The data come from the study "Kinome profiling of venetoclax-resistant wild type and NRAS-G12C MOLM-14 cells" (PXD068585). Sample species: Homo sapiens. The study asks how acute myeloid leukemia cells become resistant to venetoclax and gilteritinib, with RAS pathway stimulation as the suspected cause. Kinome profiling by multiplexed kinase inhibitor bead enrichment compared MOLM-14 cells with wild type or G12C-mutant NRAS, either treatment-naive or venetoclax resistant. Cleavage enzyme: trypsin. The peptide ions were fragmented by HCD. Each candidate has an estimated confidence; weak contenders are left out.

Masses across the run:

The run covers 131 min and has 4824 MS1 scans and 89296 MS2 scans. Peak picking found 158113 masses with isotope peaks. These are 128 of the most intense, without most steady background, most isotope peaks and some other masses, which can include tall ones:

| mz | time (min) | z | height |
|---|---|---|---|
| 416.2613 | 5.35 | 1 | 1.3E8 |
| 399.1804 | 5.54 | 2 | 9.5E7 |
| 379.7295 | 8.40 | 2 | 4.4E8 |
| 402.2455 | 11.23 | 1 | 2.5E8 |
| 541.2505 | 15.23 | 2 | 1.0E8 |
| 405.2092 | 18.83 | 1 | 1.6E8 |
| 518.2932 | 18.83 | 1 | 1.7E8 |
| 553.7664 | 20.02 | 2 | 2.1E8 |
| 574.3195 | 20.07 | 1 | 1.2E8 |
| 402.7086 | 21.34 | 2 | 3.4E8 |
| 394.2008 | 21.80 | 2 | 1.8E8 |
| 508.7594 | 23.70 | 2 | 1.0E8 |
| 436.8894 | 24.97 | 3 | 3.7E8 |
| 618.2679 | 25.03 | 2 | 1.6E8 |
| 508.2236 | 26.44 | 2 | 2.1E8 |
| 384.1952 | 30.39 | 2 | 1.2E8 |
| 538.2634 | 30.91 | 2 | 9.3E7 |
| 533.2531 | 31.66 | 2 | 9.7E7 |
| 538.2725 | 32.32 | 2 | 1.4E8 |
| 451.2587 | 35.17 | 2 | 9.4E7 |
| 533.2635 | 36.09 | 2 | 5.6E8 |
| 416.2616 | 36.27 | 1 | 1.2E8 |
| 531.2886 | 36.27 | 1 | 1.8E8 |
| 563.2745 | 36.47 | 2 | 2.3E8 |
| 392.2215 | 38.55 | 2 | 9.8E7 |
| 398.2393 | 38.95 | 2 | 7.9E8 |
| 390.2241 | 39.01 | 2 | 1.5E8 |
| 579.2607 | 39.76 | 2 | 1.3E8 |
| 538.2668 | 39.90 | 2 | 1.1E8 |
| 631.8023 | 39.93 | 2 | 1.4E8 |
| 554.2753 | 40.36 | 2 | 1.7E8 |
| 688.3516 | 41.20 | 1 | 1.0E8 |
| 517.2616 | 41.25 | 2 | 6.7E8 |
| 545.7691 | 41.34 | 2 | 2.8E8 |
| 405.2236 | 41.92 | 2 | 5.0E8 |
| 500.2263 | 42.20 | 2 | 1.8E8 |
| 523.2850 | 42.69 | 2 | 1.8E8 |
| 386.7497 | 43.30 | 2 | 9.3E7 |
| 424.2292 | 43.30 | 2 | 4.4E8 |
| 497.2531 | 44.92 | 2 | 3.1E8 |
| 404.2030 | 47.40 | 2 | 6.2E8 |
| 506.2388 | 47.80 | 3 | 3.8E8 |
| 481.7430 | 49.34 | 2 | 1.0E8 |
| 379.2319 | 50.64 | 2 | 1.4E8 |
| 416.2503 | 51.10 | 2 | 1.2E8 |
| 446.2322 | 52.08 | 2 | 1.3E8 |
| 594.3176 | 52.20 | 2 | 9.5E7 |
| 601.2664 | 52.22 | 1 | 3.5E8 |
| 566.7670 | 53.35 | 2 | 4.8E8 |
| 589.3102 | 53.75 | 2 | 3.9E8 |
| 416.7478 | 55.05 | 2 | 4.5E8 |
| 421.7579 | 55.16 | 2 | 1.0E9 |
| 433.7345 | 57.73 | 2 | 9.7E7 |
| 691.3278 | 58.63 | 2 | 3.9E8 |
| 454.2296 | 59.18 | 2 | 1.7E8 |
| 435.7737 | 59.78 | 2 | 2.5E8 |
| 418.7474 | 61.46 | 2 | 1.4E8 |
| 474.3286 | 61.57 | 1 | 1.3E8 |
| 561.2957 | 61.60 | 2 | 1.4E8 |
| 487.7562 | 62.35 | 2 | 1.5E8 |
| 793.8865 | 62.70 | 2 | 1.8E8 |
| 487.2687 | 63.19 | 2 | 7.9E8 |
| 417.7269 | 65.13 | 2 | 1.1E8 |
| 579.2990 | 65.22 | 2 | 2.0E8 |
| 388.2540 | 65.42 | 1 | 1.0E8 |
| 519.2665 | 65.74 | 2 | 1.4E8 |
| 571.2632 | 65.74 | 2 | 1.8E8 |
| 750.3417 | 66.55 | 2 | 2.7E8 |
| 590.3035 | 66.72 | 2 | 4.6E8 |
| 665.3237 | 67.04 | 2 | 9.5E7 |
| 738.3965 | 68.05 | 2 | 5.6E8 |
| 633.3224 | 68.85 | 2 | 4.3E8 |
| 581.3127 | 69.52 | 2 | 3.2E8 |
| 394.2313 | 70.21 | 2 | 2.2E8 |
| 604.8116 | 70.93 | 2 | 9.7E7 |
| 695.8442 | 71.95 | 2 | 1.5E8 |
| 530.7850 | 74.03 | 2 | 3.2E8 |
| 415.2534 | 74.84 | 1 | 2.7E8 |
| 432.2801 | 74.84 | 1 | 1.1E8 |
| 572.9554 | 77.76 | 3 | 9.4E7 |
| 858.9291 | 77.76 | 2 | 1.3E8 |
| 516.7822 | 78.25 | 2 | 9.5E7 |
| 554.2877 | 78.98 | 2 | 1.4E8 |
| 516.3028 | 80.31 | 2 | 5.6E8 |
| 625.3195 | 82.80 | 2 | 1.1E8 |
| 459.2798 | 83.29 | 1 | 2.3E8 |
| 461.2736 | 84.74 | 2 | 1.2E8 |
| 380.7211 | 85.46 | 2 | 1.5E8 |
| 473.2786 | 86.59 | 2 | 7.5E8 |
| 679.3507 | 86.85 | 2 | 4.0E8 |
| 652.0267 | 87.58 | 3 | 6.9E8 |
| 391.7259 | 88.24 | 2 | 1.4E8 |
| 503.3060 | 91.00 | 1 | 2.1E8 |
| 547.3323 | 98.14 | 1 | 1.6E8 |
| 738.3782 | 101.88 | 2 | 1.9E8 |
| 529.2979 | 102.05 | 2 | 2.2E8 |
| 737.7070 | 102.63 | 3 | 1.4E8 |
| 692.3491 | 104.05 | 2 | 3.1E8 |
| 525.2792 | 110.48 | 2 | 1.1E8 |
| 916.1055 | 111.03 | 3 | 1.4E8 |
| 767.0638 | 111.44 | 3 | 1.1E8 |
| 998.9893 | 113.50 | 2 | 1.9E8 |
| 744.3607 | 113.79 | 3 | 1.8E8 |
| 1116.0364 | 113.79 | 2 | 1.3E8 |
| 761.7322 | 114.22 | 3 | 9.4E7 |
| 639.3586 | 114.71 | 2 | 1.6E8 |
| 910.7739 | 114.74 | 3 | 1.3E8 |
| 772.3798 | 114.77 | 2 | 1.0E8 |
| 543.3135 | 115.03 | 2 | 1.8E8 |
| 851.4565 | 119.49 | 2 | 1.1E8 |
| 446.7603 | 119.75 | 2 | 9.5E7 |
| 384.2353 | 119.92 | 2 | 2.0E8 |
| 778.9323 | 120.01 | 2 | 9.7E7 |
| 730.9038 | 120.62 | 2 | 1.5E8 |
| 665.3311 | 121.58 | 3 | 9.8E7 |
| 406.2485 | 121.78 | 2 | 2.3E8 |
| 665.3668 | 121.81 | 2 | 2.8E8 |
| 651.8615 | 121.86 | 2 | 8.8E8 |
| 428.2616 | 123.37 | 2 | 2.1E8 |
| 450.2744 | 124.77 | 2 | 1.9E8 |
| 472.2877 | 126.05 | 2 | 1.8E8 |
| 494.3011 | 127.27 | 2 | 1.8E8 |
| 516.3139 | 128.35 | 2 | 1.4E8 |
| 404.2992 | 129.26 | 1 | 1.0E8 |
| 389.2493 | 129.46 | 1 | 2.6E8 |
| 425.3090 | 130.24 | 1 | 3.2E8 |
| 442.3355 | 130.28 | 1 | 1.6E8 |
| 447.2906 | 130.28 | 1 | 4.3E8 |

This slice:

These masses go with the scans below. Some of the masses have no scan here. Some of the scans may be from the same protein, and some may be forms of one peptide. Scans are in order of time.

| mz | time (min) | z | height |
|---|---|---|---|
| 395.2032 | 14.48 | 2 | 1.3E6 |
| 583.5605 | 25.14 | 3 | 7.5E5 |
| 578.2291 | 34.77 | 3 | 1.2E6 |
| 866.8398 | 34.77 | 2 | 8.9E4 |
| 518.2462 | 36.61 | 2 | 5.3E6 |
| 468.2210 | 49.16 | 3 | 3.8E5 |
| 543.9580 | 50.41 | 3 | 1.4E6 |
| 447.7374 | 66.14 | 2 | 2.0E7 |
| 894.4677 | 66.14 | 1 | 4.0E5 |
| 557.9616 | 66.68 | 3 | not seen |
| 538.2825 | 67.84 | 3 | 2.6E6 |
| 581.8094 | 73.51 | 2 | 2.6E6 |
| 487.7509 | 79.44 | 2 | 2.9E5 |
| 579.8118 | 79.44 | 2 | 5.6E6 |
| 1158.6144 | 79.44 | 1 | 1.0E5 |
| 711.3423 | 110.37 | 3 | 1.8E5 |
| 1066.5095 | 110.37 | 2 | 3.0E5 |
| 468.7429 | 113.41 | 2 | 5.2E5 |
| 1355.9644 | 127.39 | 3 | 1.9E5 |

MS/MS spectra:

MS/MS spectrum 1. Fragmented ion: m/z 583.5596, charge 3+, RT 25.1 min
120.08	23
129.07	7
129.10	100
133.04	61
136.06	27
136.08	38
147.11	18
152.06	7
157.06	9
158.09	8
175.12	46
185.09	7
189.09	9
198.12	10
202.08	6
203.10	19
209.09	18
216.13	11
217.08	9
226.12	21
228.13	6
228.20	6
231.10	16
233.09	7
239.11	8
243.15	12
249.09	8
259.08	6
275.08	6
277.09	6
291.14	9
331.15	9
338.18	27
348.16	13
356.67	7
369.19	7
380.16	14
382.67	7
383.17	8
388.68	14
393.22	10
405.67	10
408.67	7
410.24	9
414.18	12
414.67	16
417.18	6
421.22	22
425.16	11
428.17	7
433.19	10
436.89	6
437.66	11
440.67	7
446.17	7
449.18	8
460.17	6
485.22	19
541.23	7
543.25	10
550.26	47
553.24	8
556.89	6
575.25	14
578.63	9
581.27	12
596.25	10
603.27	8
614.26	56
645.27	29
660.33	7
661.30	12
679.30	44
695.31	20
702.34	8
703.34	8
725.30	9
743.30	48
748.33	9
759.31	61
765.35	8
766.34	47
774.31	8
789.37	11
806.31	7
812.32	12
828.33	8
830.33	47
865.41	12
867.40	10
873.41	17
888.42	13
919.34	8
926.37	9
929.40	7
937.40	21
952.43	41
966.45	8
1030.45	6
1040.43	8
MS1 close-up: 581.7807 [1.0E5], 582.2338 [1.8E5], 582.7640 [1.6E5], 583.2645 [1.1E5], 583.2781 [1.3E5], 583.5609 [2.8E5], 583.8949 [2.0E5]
Best hit: M[Oxidation]ERPDNC[Carbamidomethyl]SEEM[Oxidation]YR (prob. 0.99)
Ion assignments:
* 175.12 = y1 +R
* 338.18 = y2 +Y
* 485.22 = y3 +M[Oxidation]
* 614.26 = y4 +E
* 743.30 = y5 +E
* 830.33 = y6 +S
* 277.09 = b2 +M[Oxidation]E
* 433.19 = b3 +R
* 645.27 = b5 +PD
* 759.31 = b6 +N
* 380.16 = b6++
* 919.34 = b7 +C[Carbamidomethyl]
* 460.17 = b7++
* 158.09 = y1-NH3
* 421.22 = y3-CH4SO
* 550.26 = y4-CH4SO
* 596.25 = y4-H2O
* 679.30 = y5-CH4SO
* 725.30 = y5-H2O
* 766.34 = y6-CH4SO
* 812.32 = y6-H2O
* 926.37 = y7-CH4SO
* 259.08 = b2-H2O
* 369.19 = b3-CH4SO
* 581.27 = b5-CH4SO
* 695.31 = b6-CH4SO
* 249.09 = a2
* 133.04 = immonium C(cam)
* 136.08 = immonium Y

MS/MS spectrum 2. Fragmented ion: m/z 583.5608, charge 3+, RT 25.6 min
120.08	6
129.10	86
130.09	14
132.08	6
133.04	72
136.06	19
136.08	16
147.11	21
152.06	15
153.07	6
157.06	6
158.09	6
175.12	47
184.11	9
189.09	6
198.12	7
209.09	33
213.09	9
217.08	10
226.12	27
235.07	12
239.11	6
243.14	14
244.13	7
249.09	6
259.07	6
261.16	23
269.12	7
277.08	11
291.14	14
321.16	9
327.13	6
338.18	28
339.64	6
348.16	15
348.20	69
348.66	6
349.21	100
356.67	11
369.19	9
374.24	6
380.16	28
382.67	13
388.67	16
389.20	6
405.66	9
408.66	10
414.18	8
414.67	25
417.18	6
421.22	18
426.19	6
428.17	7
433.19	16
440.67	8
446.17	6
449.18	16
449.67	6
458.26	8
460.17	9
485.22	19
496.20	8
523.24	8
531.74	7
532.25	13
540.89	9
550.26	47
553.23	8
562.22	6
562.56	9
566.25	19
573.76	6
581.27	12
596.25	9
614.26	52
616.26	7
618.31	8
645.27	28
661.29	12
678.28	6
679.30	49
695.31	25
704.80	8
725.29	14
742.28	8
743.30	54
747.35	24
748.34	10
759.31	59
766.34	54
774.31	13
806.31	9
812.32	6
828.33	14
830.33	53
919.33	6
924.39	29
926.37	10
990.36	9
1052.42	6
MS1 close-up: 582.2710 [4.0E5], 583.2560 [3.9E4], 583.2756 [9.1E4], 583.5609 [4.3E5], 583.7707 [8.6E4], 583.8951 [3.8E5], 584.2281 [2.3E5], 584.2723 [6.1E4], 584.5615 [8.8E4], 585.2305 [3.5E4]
The same precursor as scan 1. Shared peaks include that scan's b7, b7++, y1, y2, y3, y4, y5 and y6.
Best hit: M[Oxidation]ERPDNC[Carbamidomethyl]SEEM[Oxidation]YR (prob. 0.99)
Ion assignments:
* 175.12 = y1 +R
* 338.18 = y2 +Y
* 485.22 = y3 +M[Oxidation]
* 614.26 = y4 +E
* 743.30 = y5 +E
* 830.33 = y6 +S
* 990.36 = y7 +C[Carbamidomethyl]
* 277.08 = b2 +M[Oxidation]E
* 433.19 = b3 +R
* 645.27 = b5 +PD
* 759.31 = b6 +N
* 380.16 = b6++
* 919.33 = b7 +C[Carbamidomethyl]
* 460.17 = b7++
* 158.09 = y1-NH3
* 321.16 = y2-NH3
* 421.22 = y3-CH4SO
* 550.26 = y4-CH4SO
* 596.25 = y4-H2O
* 679.30 = y5-CH4SO
* 725.29 = y5-H2O
* 766.34 = y6-CH4SO
* 812.32 = y6-H2O
* 926.37 = y7-CH4SO
* 213.09 = b2-CH4SO
* 259.07 = b2-H2O
* 369.19 = b3-CH4SO
* 581.27 = b5-CH4SO
* 695.31 = b6-CH4SO
* 742.28 = b6-NH3
* 249.09 = a2
* 562.22 = precursor-CH4SO+++
* 327.13 = internal PDN
* 133.04 = immonium C(cam)
* 136.08 = immonium Y
* 562.56 = precursor-CH4SO+++ isotope

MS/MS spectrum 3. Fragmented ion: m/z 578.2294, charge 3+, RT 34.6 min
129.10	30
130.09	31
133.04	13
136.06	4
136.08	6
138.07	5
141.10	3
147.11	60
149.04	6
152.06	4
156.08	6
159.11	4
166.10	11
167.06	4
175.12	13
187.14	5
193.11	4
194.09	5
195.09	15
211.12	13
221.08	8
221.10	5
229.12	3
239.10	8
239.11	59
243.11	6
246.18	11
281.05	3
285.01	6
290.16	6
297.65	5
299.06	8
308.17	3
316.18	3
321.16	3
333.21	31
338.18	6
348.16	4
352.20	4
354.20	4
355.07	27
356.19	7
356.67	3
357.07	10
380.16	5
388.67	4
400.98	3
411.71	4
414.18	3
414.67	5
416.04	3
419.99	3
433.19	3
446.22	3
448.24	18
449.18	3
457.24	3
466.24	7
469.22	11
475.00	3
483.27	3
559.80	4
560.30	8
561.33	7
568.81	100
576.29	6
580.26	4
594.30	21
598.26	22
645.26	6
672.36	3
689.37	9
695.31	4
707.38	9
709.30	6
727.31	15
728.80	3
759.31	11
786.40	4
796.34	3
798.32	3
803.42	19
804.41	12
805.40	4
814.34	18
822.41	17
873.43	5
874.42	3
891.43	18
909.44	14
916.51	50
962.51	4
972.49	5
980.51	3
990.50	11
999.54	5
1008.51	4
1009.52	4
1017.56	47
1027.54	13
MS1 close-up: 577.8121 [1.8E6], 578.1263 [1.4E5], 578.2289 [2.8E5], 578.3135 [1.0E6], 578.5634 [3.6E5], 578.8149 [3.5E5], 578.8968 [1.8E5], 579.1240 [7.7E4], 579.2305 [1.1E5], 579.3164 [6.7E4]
Against scan 1, the neutral mass is about 15.99 Da lighter. The peaks in common include scan 1's b3, b5, b6, b6++, y1 and y2. Shifted by that mass: scan 1's y3 to 469.22, y4 to 598.26, y5 to 727.31, y6 to 814.34.
Best hit: M[Oxidation]ERPDNC[Carbamidomethyl]SEEMYR (prob. 0.90)
Ion assignments:
* 175.12 = y1 +R
* 338.18 = y2 +Y
* 469.22 = y3 +M
* 598.26 = y4 +E
* 727.31 = y5 +E
* 814.34 = y6 +S
* 728.80 = y11++
* 433.19 = b3 +M[Oxidation]ER
* 645.26 = b5 +PD
* 759.31 = b6 +N
* 380.16 = b6++
* 321.16 = y2-NH3
* 580.26 = y4-H2O
* 709.30 = y5-H2O
* 796.34 = y6-H2O
* 695.31 = b6-CH4SO
* 133.04 = immonium C(cam)
* 136.08 = immonium Y
Apparently also in the isolation window: HTLNQIDSVK [z=2] - y1 147.11, b2 239.11, y2 246.18, y3 333.21, b3 352.20, y4 448.24, b4 466.24, b5 594.30, b6 707.38, y7 803.42, b7 822.41, b8 909.44, y8 916.51, b9 1008.51, y9 1017.56

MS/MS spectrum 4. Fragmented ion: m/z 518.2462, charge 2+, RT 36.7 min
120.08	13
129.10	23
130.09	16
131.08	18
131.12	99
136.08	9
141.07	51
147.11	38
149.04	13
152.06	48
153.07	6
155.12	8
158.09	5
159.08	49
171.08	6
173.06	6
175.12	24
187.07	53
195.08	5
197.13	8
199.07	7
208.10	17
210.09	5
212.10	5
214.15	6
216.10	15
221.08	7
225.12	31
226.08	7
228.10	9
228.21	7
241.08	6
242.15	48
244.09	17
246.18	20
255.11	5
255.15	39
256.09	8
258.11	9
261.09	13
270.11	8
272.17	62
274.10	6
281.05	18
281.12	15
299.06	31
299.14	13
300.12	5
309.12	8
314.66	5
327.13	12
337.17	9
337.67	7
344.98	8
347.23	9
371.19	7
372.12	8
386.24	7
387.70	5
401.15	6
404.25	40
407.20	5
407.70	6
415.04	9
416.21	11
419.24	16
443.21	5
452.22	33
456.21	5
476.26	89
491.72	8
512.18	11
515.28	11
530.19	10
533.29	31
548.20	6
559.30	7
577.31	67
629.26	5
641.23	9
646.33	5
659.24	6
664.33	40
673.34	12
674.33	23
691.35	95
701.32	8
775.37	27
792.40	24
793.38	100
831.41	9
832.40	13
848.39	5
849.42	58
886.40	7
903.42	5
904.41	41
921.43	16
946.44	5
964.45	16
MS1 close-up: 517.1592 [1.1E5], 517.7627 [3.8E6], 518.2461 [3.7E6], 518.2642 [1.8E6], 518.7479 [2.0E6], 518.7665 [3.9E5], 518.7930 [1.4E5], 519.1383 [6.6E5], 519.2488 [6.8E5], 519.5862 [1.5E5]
Best hit: ADGTNTGFPR (prob. 0.99)
Ion assignments:
* 175.12 = y1 +R
* 272.17 = y2 +P
* 419.24 = y3 +F
* 476.26 = y4 +G
* 577.31 = y5 +T
* 691.35 = y6 +N
* 792.40 = y7 +T
* 849.42 = y8 +G
* 964.45 = y9 +D
* 187.07 = b2 +AD
* 244.09 = b3 +G
* 158.09 = y1-NH3
* 255.15 = y2-NH3
* 559.30 = y5-H2O
* 673.34 = y6-H2O
* 674.33 = y6-NH3
* 337.17 = y6-H2O++
* 337.67 = y6-NH3++
* 775.37 = y7-NH3
* 387.70 = y7-H2O++
* 831.41 = y8-H2O
* 832.40 = y8-NH3
* 416.21 = y8-H2O++
* 946.44 = y9-H2O
* 226.08 = b3-H2O
* 327.13 = b4-H2O
* 159.08 = a2
* 216.10 = a3
* 173.06 = internal DG
* 256.09 = internal DGT-H2O
* 274.10 = internal DGT
* 120.08 = immonium F

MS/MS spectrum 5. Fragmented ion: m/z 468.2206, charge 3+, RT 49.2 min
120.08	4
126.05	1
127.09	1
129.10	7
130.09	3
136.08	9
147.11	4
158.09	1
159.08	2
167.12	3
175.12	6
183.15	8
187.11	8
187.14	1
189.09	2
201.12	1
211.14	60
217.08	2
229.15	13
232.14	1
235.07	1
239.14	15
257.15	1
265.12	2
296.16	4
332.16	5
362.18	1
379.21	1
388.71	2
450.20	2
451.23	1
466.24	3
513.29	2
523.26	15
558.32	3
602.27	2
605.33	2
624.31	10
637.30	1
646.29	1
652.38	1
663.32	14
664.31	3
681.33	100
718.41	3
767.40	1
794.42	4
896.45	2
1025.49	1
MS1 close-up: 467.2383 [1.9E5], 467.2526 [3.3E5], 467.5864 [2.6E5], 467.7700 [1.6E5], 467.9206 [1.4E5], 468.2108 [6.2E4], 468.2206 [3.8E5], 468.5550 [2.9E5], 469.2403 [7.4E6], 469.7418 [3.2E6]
Best hit: DVYEEDSYVKR (prob. 0.90)
Ion assignments:
* 175.12 = y1 +R
* 652.38 = y5
* 767.40 = y6 +D
* 896.45 = y7 +E
* 1025.49 = y8 +E
* 158.09 = y1-NH3
* 187.11 = a2
* 136.08 = immonium Y

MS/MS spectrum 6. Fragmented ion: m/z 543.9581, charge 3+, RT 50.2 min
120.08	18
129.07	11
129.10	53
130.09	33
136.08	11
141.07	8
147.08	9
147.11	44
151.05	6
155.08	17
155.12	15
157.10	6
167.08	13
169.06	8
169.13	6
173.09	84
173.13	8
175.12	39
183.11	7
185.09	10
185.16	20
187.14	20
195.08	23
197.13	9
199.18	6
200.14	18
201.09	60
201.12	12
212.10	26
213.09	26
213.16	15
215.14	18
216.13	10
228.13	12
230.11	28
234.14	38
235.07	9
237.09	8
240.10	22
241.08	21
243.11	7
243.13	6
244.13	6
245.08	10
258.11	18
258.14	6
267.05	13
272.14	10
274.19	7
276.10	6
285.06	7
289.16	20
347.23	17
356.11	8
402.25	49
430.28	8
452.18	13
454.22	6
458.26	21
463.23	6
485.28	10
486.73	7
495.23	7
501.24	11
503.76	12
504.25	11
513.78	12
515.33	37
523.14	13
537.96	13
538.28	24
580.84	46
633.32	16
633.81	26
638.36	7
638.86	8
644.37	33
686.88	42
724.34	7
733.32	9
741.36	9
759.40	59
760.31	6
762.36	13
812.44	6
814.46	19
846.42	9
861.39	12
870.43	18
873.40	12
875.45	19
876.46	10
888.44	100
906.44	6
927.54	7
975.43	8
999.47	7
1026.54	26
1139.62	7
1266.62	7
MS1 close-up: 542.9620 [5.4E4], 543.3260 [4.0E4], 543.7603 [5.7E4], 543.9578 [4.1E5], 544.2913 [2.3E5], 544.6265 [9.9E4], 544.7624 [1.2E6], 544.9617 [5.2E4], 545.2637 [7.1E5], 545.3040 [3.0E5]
Best hit: QEPDKRPVFADISK (prob. 0.90)
Ion assignments:
* 147.11 = y1 +K
* 234.14 = y2 +S
* 347.23 = y3 +I
* 580.84 = y10++
* 638.36 = y11++ +D
* 686.88 = y12++ +P
* 458.26 = y12+++
* 258.11 = b2 +QE
* 129.10 = y1-H2O
* 130.09 = y1-NH3
* 216.13 = y2-H2O
* 258.14 = y5-H2O++
* 240.10 = b2-H2O
* 241.08 = b2-NH3
* 452.18 = b4-H2O
* 1266.62 = b11-NH3
* 633.32 = b11-H2O++
* 633.81 = b11-NH3++
* 230.11 = a2
* 537.96 = precursor-H2O+++
* 538.28 = precursor-NH3+++
* 120.08 = immonium F
* 638.86 = y11++ isotope

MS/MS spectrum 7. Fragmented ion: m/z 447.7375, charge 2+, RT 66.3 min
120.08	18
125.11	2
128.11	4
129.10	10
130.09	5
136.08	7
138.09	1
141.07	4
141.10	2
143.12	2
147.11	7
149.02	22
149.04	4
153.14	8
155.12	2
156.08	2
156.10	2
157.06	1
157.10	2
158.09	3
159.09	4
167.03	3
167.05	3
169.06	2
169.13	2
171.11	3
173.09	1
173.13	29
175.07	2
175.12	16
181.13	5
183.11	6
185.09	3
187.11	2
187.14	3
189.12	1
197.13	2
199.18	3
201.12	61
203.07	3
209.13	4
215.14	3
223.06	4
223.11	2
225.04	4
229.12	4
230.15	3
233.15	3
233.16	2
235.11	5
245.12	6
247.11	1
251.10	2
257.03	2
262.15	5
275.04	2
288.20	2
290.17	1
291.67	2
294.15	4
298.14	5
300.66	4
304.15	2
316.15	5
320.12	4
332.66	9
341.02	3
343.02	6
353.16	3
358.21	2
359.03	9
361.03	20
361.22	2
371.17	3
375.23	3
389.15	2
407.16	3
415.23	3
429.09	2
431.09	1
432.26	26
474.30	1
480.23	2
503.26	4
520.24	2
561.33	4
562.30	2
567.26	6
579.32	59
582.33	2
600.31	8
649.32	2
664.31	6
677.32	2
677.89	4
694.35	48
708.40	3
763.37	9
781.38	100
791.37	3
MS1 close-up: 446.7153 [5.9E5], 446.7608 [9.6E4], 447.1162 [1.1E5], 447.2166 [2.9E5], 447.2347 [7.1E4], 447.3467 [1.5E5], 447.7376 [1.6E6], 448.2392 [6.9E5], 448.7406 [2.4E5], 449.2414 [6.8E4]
Best hit: ISDFGLSR (prob. 0.99)
Ion assignments:
* 175.12 = y1 +R
* 262.15 = y2 +S
* 375.23 = y3 +L
* 432.26 = y4 +G
* 579.32 = y5 +F
* 290.17 = y5++
* 694.35 = y6 +D
* 781.38 = y7 +S
* 201.12 = b2 +IS
* 316.15 = b3 +D
* 520.24 = b5 +FG
* 158.09 = y1-NH3
* 245.12 = y2-NH3
* 358.21 = y3-NH3
* 415.23 = y4-NH3
* 562.30 = y5-NH3
* 677.32 = y6-NH3
* 763.37 = y7-H2O
* 183.11 = b2-H2O
* 298.14 = b3-H2O
* 173.13 = a2
* 143.12 = internal GL-CO
* 171.11 = internal GL
* 175.07 = internal SD-CO
* 203.07 = internal SD
* 320.12 = internal DFG
* 407.16 = internal SDFG
* 120.08 = immonium F

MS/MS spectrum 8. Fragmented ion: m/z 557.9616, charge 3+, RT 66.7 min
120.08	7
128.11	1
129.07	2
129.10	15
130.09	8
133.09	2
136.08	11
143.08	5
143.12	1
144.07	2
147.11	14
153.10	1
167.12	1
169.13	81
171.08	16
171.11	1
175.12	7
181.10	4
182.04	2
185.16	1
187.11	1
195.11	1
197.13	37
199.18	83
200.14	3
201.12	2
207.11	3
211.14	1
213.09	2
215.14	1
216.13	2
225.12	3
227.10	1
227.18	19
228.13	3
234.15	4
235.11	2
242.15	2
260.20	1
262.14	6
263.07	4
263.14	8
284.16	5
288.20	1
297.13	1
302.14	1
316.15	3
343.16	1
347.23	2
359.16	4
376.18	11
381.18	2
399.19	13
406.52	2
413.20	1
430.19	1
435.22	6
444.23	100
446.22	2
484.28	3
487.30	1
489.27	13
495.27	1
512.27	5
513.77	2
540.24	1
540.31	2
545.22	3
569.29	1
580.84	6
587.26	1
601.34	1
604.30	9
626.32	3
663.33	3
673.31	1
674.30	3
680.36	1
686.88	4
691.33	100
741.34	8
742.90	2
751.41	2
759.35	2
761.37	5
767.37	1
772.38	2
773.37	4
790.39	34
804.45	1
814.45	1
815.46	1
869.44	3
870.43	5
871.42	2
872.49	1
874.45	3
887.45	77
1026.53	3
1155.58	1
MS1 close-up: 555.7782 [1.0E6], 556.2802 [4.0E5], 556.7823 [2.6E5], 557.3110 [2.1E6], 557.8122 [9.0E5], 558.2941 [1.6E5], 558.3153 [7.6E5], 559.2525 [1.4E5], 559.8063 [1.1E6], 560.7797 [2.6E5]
Best hit: [Acetyl]-QEPDKRPVFADISK (prob. 0.40); or none of these (prob. 0.60)
Ion assignments:
* 147.11 = y1 +K
* 234.15 = y2 +S
* 347.23 = y3 +I
* 680.36 = y6 +FAD
* 580.84 = y10++
* 686.88 = y12++ +PD
* 751.41 = y13++ +E
* 171.08 = b1 +[Acetyl]-Q
* 663.33 = b11++
* 129.10 = y1-H2O
* 130.09 = y1-NH3
* 216.13 = y2-H2O
* 143.08 = a1
* 120.08 = immonium F

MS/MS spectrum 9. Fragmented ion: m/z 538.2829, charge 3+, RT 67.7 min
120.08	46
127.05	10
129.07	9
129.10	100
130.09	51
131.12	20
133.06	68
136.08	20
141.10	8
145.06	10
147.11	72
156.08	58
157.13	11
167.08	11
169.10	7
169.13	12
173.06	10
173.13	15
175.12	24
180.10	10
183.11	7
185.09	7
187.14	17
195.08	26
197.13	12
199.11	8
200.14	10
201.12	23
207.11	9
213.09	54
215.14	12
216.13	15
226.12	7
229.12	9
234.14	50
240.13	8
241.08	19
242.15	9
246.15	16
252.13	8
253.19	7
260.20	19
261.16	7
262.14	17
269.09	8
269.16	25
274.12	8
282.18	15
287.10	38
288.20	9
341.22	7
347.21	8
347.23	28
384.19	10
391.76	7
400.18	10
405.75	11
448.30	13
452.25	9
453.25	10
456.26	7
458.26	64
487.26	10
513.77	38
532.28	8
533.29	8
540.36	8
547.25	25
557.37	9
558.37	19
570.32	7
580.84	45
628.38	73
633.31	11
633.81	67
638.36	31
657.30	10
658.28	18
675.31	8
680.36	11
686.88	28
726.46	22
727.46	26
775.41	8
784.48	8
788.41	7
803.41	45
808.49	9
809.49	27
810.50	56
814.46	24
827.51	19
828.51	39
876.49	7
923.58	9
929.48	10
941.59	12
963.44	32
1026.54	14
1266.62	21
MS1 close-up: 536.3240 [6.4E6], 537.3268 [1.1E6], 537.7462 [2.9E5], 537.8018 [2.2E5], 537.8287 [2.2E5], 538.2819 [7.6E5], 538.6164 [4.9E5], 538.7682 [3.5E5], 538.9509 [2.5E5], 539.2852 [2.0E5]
Compared with scan 6, this peptide measures about 17.03 Da lighter. The peaks in common include scan 6's y1, y2, y3, y10++, y11++, y12++ and y12+++. Shifted by that mass: that scan's b2 to 241.08.
Best hit: [Gln->pyro-Glu]-QEPDKRPVFADISK (prob. 0.99)
Ion assignments:
* 147.11 = y1 +K
* 234.14 = y2 +S
* 347.23 = y3 +I
* 533.29 = y5 +AD
* 680.36 = y6 +F
* 876.49 = y8 +PV
* 580.84 = y10++ +KR
* 638.36 = y11++ +D
* 686.88 = y12++ +P
* 458.26 = y12+++
* 241.08 = b2 +[Gln->pyro-Glu]-QE
* 1266.62 = b11
* 633.81 = b11++
* 129.10 = y1-H2O
* 130.09 = y1-NH3
* 216.13 = y2-H2O
* 213.09 = a2
* 532.28 = precursor-H2O+++
* 120.08 = immonium F

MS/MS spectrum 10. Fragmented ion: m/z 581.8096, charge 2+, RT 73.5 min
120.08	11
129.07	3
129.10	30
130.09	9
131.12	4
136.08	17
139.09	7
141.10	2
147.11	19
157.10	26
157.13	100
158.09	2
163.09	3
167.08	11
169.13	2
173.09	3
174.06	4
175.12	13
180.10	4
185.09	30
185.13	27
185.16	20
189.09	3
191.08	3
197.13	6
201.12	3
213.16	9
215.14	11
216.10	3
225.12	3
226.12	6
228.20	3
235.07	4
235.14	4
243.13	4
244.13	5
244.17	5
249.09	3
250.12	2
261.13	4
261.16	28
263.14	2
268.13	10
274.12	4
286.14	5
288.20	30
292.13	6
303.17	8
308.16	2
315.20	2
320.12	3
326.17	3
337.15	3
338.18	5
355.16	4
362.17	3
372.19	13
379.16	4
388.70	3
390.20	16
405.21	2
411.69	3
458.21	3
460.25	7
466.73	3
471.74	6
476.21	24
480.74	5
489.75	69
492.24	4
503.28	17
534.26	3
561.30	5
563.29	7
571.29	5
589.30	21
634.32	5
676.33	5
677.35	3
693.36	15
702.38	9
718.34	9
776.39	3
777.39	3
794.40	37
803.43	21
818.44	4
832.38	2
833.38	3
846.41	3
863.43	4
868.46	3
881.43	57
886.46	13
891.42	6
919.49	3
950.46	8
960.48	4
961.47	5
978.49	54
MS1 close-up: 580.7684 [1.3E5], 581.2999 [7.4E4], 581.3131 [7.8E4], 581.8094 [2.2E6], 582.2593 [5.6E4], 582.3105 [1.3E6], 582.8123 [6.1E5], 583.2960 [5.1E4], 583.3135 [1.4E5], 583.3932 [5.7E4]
Best hit: ALPSTW[Trp->Kynurenin]IENK (prob. 0.90)
Ion assignments:
* 147.11 = y1 +K
* 261.16 = y2 +N
* 390.20 = y3 +E
* 503.28 = y4 +I
* 693.36 = y5 +W[Trp->Kynurenin]
* 794.40 = y6 +T
* 881.43 = y7 +S
* 978.49 = y8 +P
* 489.75 = y8++
* 185.13 = b2 +AL
* 129.10 = y1-H2O
* 130.09 = y1-NH3
* 244.13 = y2-NH3
* 372.19 = y3-H2O
* 676.33 = y5-NH3
* 776.39 = y6-H2O
* 388.70 = y6-H2O++
* 863.43 = y7-H2O
* 960.48 = y8-H2O
* 961.47 = y8-NH3
* 480.74 = y8-H2O++
* 157.13 = a2
* 157.10 = internal PS-CO
* 167.08 = internal PS-H2O
* 185.09 = internal PS
* 189.09 = internal ST
* 215.14 = internal IE-CO
* 225.12 = internal IE-H2O
* 243.13 = internal IE
* 268.13 = internal PST-H2O
* 274.12 = internal TW[Trp->Kynurenin]-H2O
* 286.14 = internal PST
* 292.13 = internal TW[Trp->Kynurenin]
* 379.16 = internal STW[Trp->Kynurenin]
* 405.21 = internal TW[Trp->Kynurenin]I
* 476.21 = internal PSTW[Trp->Kynurenin]
* 492.24 = internal STW[Trp->Kynurenin]I
* 534.26 = internal TW[Trp->Kynurenin]IE
* 589.30 = internal PSTW[Trp->Kynurenin]I
* 718.34 = internal PSTW[Trp->Kynurenin]IE

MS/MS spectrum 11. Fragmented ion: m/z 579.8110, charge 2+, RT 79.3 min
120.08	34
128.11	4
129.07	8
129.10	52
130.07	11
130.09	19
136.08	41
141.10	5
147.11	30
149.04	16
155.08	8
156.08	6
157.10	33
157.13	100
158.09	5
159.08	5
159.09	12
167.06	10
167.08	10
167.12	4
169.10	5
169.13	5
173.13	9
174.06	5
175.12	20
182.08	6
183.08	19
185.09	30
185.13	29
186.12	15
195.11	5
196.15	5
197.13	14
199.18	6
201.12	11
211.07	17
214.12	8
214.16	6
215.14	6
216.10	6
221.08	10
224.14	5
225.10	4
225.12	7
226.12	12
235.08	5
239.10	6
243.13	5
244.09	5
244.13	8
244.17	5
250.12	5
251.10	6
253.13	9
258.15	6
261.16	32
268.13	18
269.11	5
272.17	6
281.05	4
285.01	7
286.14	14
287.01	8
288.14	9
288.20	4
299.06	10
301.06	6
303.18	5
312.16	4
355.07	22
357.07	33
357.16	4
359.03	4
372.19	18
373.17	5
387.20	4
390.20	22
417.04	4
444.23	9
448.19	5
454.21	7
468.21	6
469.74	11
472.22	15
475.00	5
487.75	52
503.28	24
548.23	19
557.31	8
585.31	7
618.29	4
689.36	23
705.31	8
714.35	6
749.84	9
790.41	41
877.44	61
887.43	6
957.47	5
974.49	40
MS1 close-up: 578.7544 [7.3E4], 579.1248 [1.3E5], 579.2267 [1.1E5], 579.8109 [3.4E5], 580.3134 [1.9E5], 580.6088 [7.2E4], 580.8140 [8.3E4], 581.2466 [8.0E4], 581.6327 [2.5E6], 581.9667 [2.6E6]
Relative to scan 10, this peptide measures about 4.00 Da lighter. The peaks in common include that scan's b2, y1, y2, y3 and y4. Shifted by that mass, divided by the ion's charge: that scan's y5 to 689.36, y6 to 790.41, y7 to 877.44, y8 to 974.49, y8++ to 487.75.
Best hit: ALPSTWIENK (prob. 0.99)
Ion assignments:
* 147.11 = y1 +K
* 261.16 = y2 +N
* 390.20 = y3 +E
* 503.28 = y4 +I
* 689.36 = y5 +W
* 790.41 = y6 +T
* 877.44 = y7 +S
* 974.49 = y8 +P
* 487.75 = y8++
* 185.13 = b2 +AL
* 129.10 = y1-H2O
* 130.09 = y1-NH3
* 244.13 = y2-NH3
* 372.19 = y3-H2O
* 373.17 = y3-NH3
* 957.47 = y8-NH3
* 167.12 = b2-H2O
* 157.13 = a2
* 268.13 = internal PST-H2O
* 286.14 = internal PST
* 472.22 = internal PSTW
* 585.31 = internal PSTWI
* 714.35 = internal PSTWIE
* 159.09 = immonium W

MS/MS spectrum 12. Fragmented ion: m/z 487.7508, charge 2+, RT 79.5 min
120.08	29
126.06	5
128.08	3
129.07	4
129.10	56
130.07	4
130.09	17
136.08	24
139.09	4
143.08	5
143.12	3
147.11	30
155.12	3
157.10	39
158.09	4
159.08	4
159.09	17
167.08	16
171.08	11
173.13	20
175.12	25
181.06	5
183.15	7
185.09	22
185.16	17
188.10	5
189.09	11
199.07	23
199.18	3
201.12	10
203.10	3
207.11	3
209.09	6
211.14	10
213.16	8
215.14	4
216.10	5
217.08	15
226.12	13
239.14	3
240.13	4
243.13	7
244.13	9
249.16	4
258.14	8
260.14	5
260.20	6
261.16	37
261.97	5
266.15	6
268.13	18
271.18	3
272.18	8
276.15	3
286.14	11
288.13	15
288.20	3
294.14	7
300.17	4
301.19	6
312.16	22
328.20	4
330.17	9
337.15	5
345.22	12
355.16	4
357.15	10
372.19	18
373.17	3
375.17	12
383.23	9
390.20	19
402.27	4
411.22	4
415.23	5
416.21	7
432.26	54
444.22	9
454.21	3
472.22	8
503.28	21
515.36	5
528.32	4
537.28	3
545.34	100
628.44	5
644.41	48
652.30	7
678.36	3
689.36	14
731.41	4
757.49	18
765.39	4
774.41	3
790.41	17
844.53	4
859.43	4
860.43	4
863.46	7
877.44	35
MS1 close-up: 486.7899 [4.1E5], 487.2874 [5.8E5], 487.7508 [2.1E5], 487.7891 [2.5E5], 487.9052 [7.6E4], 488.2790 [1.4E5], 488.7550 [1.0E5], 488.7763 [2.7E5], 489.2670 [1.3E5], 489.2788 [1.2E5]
Against scan 11, the neutral mass is about 184.12 Da lighter. The two peak together, so the shorter may have broken off the longer in the ion source. The peaks in common include scan 11's y1, y2, y3, y4, y5, y6 and y7.
Best hit: PSTWIENK (prob. 0.99)
Ion assignments:
* 147.11 = y1 +K
* 261.16 = y2 +N
* 390.20 = y3 +E
* 503.28 = y4 +I
* 689.36 = y5 +W
* 790.41 = y6 +T
* 877.44 = y7 +S
* 185.09 = b2 +PS
* 286.14 = b3 +T
* 472.22 = b4 +W
* 129.10 = y1-H2O
* 130.09 = y1-NH3
* 244.13 = y2-NH3
* 372.19 = y3-H2O
* 373.17 = y3-NH3
* 859.43 = y7-H2O
* 167.08 = b2-H2O
* 268.13 = b3-H2O
* 454.21 = b4-H2O
* 157.10 = a2
* 258.14 = a3
* 444.22 = a4
* 357.15 = internal STW-H2O
* 375.17 = internal STW
* 159.09 = immonium W

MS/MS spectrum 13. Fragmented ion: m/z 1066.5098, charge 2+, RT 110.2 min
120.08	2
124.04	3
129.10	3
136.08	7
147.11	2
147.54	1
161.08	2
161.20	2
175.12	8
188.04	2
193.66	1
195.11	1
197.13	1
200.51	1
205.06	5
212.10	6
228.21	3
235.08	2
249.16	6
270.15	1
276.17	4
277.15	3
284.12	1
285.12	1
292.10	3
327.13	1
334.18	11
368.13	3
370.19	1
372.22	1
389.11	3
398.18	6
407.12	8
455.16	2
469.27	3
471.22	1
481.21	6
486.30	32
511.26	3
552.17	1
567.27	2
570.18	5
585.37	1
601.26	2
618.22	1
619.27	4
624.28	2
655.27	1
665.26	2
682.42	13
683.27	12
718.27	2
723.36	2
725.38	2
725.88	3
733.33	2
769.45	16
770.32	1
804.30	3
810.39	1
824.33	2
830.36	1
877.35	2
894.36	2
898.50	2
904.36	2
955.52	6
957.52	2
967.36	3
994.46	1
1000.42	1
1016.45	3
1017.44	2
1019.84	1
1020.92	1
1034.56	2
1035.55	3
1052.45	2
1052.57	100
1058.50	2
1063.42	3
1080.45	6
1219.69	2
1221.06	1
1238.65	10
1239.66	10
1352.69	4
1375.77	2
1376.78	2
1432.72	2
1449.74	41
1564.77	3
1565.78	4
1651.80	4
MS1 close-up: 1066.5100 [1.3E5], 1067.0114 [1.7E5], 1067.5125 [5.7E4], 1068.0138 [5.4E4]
Best hit: LYGM[Oxidation]SDPNWPGESPVPLTR (prob. 0.99)
Ion assignments:
* 175.12 = y1 +R
* 276.17 = y2 +T
* 486.30 = y4 +PL
* 585.37 = y5 +V
* 682.42 = y6 +P
* 769.45 = y7 +S
* 898.50 = y8 +E
* 955.52 = y9 +G
* 1052.57 = y10 +P
* 1238.65 = y11 +W
* 1352.69 = y12 +N
* 1449.74 = y13 +P
* 725.38 = y13++
* 1564.77 = y14 +D
* 1651.80 = y15 +S
* 277.15 = b2 +LY
* 334.18 = b3 +G
* 481.21 = b4 +M[Oxidation]
* 683.27 = b6 +SD
* 894.36 = b8 +PN
* 1080.45 = b9 +W
* 372.22 = y3-NH3
* 469.27 = y4-NH3
* 1034.56 = y10-H2O
* 1432.72 = y13-NH3
* 619.27 = b6-CH4SO
* 665.26 = b6-H2O
* 1016.45 = b9-CH4SO
* 1063.42 = b9-NH3
* 249.16 = a2
* 655.27 = a6
* 1052.45 = a9
* 197.13 = internal PV
* 205.06 = internal GM[Oxidation]
* 212.10 = internal PN
* 235.08 = internal M[Oxidation]S
* 284.12 = internal PGE
* 292.10 = internal GM[Oxidation]S
* 327.13 = internal DPN
* 368.13 = internal YGM[Oxidation]
* 398.18 = internal PNW
* 407.12 = internal GM[Oxidation]SD
* 455.16 = internal YGM[Oxidation]S
* 136.08 = immonium Y
* 725.88 = y13++ isotope
* 1239.66 = y11 isotope
* 1565.78 = y14 isotope

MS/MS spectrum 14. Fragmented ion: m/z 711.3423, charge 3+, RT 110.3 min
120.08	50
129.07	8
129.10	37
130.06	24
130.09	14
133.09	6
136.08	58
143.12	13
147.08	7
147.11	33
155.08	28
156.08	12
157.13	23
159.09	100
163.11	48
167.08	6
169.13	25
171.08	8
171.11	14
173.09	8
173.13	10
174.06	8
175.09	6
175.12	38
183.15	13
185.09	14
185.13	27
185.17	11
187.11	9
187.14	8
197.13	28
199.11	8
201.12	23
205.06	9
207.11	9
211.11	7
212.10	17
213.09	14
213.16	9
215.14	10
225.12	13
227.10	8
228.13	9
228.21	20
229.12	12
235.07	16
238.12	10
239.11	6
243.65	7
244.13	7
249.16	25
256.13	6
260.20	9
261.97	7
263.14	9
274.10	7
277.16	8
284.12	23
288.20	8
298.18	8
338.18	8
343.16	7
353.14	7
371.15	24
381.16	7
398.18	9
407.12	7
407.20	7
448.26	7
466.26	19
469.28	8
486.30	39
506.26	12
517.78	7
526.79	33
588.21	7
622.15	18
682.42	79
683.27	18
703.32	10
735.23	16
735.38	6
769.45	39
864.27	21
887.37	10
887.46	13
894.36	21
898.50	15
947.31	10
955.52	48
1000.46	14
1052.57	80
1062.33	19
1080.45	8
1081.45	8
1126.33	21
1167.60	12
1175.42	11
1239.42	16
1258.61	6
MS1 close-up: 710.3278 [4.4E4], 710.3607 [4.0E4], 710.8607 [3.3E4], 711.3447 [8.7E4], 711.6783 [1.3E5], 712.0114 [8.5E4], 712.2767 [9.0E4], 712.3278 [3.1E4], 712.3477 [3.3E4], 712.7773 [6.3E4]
Same neutral mass as scan 13, at another charge and at about the same time. Recurring here: that scan's b9, y1, y4, y6, y7, y8, y9 and y10.
Best hit: LYGM[Oxidation]SDPNWPGESPVPLTR (prob. 0.99)
Ion assignments:
* 175.12 = y1 +R
* 486.30 = y4 +PLT
* 243.65 = y4++
* 682.42 = y6 +PV
* 769.45 = y7 +S
* 898.50 = y8 +E
* 955.52 = y9 +G
* 1052.57 = y10 +P
* 526.79 = y10++
* 277.16 = b2 +LY
* 683.27 = b6
* 894.36 = b8 +PN
* 1080.45 = b9 +W
* 469.28 = y4-NH3
* 517.78 = y10-H2O++
* 249.16 = a2
* 274.10 = internal GES
* 284.12 = internal PGE
* 371.15 = internal PGES
* 398.18 = internal PNW
* 407.12 = internal GM[Oxidation]SD
* 136.08 = immonium Y
* 159.09 = immonium W
* 1081.45 = b9 isotope

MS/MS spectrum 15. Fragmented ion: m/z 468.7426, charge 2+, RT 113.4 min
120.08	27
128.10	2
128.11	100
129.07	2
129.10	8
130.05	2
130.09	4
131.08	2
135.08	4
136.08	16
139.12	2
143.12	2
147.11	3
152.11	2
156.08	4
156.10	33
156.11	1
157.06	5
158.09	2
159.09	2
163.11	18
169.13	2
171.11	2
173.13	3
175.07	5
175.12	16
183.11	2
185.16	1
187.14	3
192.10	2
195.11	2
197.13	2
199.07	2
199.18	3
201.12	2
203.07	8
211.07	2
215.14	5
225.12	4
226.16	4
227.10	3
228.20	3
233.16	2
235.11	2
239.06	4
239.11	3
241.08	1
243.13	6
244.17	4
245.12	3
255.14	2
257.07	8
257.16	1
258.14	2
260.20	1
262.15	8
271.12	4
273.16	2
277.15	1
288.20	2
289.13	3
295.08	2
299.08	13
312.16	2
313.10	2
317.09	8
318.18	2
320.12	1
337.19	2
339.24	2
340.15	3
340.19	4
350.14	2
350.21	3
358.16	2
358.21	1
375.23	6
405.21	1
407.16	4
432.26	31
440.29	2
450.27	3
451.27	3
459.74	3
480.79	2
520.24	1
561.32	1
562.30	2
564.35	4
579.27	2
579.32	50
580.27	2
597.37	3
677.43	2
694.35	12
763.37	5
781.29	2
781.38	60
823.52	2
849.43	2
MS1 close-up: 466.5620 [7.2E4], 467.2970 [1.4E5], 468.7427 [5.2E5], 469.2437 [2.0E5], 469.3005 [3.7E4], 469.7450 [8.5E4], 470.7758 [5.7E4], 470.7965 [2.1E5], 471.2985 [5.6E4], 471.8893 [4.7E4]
Relative to scan 7, the neutral mass is about 42.01 Da heavier. The peaks in common include that scan's y1, y2, y3, y4, y5, y6 and y7. Moved by the same mass: scan 7's b2 to 243.13, b3 to 358.16.
Best hit: [Acetyl]-ISDFGLSR (prob. 0.90)
Ion assignments:
* 175.12 = y1 +R
* 262.15 = y2 +S
* 375.23 = y3 +L
* 432.26 = y4 +G
* 579.32 = y5 +F
* 694.35 = y6 +D
* 781.38 = y7 +S
* 156.10 = b1 +[Acetyl]-I
* 243.13 = b2 +S
* 358.16 = b3 +D
* 158.09 = y1-NH3
* 245.12 = y2-NH3
* 358.21 = y3-NH3
* 561.32 = y5-H2O
* 562.30 = y5-NH3
* 763.37 = y7-H2O
* 225.12 = b2-H2O
* 340.15 = b3-H2O
* 128.11 = a1
* 215.14 = a2
* 459.74 = precursor-H2O++
* 143.12 = internal GL-CO
* 171.11 = internal GL
* 173.13 = internal LS-CO
* 175.07 = internal SD-CO
* 183.11 = internal LS-H2O
* 201.12 = internal LS
* 203.07 = internal SD
* 258.14 = internal GLS
* 318.18 = internal FGL
* 320.12 = internal DFG
* 350.14 = internal SDF
* 405.21 = internal FGLS
* 407.16 = internal SDFG
* 120.08 = immonium F

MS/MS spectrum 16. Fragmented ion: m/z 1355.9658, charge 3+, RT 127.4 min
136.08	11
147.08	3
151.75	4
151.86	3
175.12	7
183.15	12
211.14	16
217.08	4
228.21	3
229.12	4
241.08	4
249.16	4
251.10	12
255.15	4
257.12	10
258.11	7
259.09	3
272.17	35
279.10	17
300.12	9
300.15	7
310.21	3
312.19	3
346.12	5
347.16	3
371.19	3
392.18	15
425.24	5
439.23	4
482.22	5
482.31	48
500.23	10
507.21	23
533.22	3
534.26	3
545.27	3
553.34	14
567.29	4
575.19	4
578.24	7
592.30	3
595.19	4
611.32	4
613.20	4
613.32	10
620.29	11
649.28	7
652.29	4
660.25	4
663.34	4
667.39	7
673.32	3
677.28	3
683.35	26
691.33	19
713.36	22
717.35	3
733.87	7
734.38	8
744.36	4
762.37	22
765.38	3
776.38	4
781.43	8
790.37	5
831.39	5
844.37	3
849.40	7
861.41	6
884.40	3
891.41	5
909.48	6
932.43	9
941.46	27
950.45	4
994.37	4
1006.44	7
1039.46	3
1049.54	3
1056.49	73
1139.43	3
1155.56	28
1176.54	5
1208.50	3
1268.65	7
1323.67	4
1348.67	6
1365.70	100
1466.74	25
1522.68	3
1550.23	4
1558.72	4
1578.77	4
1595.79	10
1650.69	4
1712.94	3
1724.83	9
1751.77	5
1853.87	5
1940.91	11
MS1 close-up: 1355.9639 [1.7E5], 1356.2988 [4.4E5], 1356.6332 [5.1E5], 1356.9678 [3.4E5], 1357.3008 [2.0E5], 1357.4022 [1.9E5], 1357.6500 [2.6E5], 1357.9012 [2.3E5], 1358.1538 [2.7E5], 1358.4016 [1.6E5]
Best hit: DYLDLAASTPSDSLIYDDGLSEEETPLVDC[Carbamidomethyl]NNAPLPR (prob. 0.99)
Ion assignments:
* 175.12 = y1 +R
* 272.17 = y2 +P
* 482.31 = y4 +PL
* 553.34 = y5 +A
* 667.39 = y6 +N
* 781.43 = y7 +N
* 941.46 = y8 +C[Carbamidomethyl]
* 1056.49 = y9 +D
* 1155.56 = y10 +V
* 1268.65 = y11 +L
* 1365.70 = y12 +P
* 683.35 = y12++
* 1466.74 = y13 +T
* 733.87 = y13++
* 1595.79 = y14 +E
* 1724.83 = y15 +E
* 1853.87 = y16 +E
* 1940.91 = y17 +S
* 1558.72 = y28++
* 279.10 = b2 +DY
* 392.18 = b3 +L
* 507.21 = b4 +D
* 620.29 = b5 +L
* 691.33 = b6 +A
* 762.37 = b7 +A
* 849.40 = b8 +S
* 950.45 = b9 +T
* 255.15 = y2-NH3
* 1039.46 = y9-NH3
* 1348.67 = y12-NH3
* 1578.77 = y14-NH3
* 673.32 = b6-H2O
* 744.36 = b7-H2O
* 831.39 = b8-H2O
* 932.43 = b9-H2O
* 251.10 = a2
* 592.30 = a5
* 663.34 = a6
* 734.38 = a7
* 183.15 = internal PL-CO
* 211.14 = internal PL
* 217.08 = internal SE
* 229.12 = internal LD
* 241.08 = internal EE-H2O
* 259.09 = internal EE
* 300.12 = internal PSD
* 300.15 = internal DLA
* 310.21 = internal PLV
* 312.19 = internal TPL
* 346.12 = internal SEE
* 371.19 = internal DLAA
* 425.24 = internal PLVD
* 500.23 = internal PSDSL
* 613.32 = internal PSDSLI
* 136.08 = immonium Y

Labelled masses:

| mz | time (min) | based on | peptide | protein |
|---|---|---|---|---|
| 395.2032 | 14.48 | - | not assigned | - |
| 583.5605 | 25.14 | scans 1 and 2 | M[Oxidation]ERPDNC[Carbamidomethyl]SEEM[Oxidation]YR | RET |
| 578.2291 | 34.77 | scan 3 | M[Oxidation]ERPDNC[Carbamidomethyl]SEEMYR | RET |
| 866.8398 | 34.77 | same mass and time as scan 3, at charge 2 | M[Oxidation]ERPDNC[Carbamidomethyl]SEEMYR | RET |
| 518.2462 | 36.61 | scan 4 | ADGTNTGFPR | RET |
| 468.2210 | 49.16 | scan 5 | DVYEEDSYVKR | RET |
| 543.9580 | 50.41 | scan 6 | QEPDKRPVFADISK | RET |
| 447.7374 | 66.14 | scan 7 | ISDFGLSR | RET |
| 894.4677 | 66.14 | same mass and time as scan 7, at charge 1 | ISDFGLSR | RET |
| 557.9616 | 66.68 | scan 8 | [Acetyl]-QEPDKRPVFADISK (only a guess) | RET, if the peptide is right |
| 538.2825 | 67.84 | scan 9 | [Gln->pyro-Glu]-QEPDKRPVFADISK | RET |
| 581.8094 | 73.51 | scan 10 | ALPSTW[Trp->Kynurenin]IENK | RET |
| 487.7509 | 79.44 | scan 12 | PSTWIENK | RET |
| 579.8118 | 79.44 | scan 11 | ALPSTWIENK | RET |
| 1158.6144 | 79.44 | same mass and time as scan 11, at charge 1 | ALPSTWIENK | RET |
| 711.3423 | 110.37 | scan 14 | LYGM[Oxidation]SDPNWPGESPVPLTR | RET |
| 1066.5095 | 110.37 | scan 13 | LYGM[Oxidation]SDPNWPGESPVPLTR | RET |
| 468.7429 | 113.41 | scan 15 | [Acetyl]-ISDFGLSR | RET |
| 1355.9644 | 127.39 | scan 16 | DYLDLAASTPSDSLIYDDGLSEEETPLVDC[Carbamidomethyl]NNAPLPR | RET |

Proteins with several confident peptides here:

- Scans 1, 2, 3, 4, 5, 6, 7, 9, 10, 11, 12, 13, 14, 15 and 16: 9 peptides of Proto-oncogene tyrosine-protein kinase receptor Ret (RET, P07949). These scans cover residues 890-908, 970-982, 990-1003 and 1014-1089 of its 1114 residues. Scan 8 may belong here too.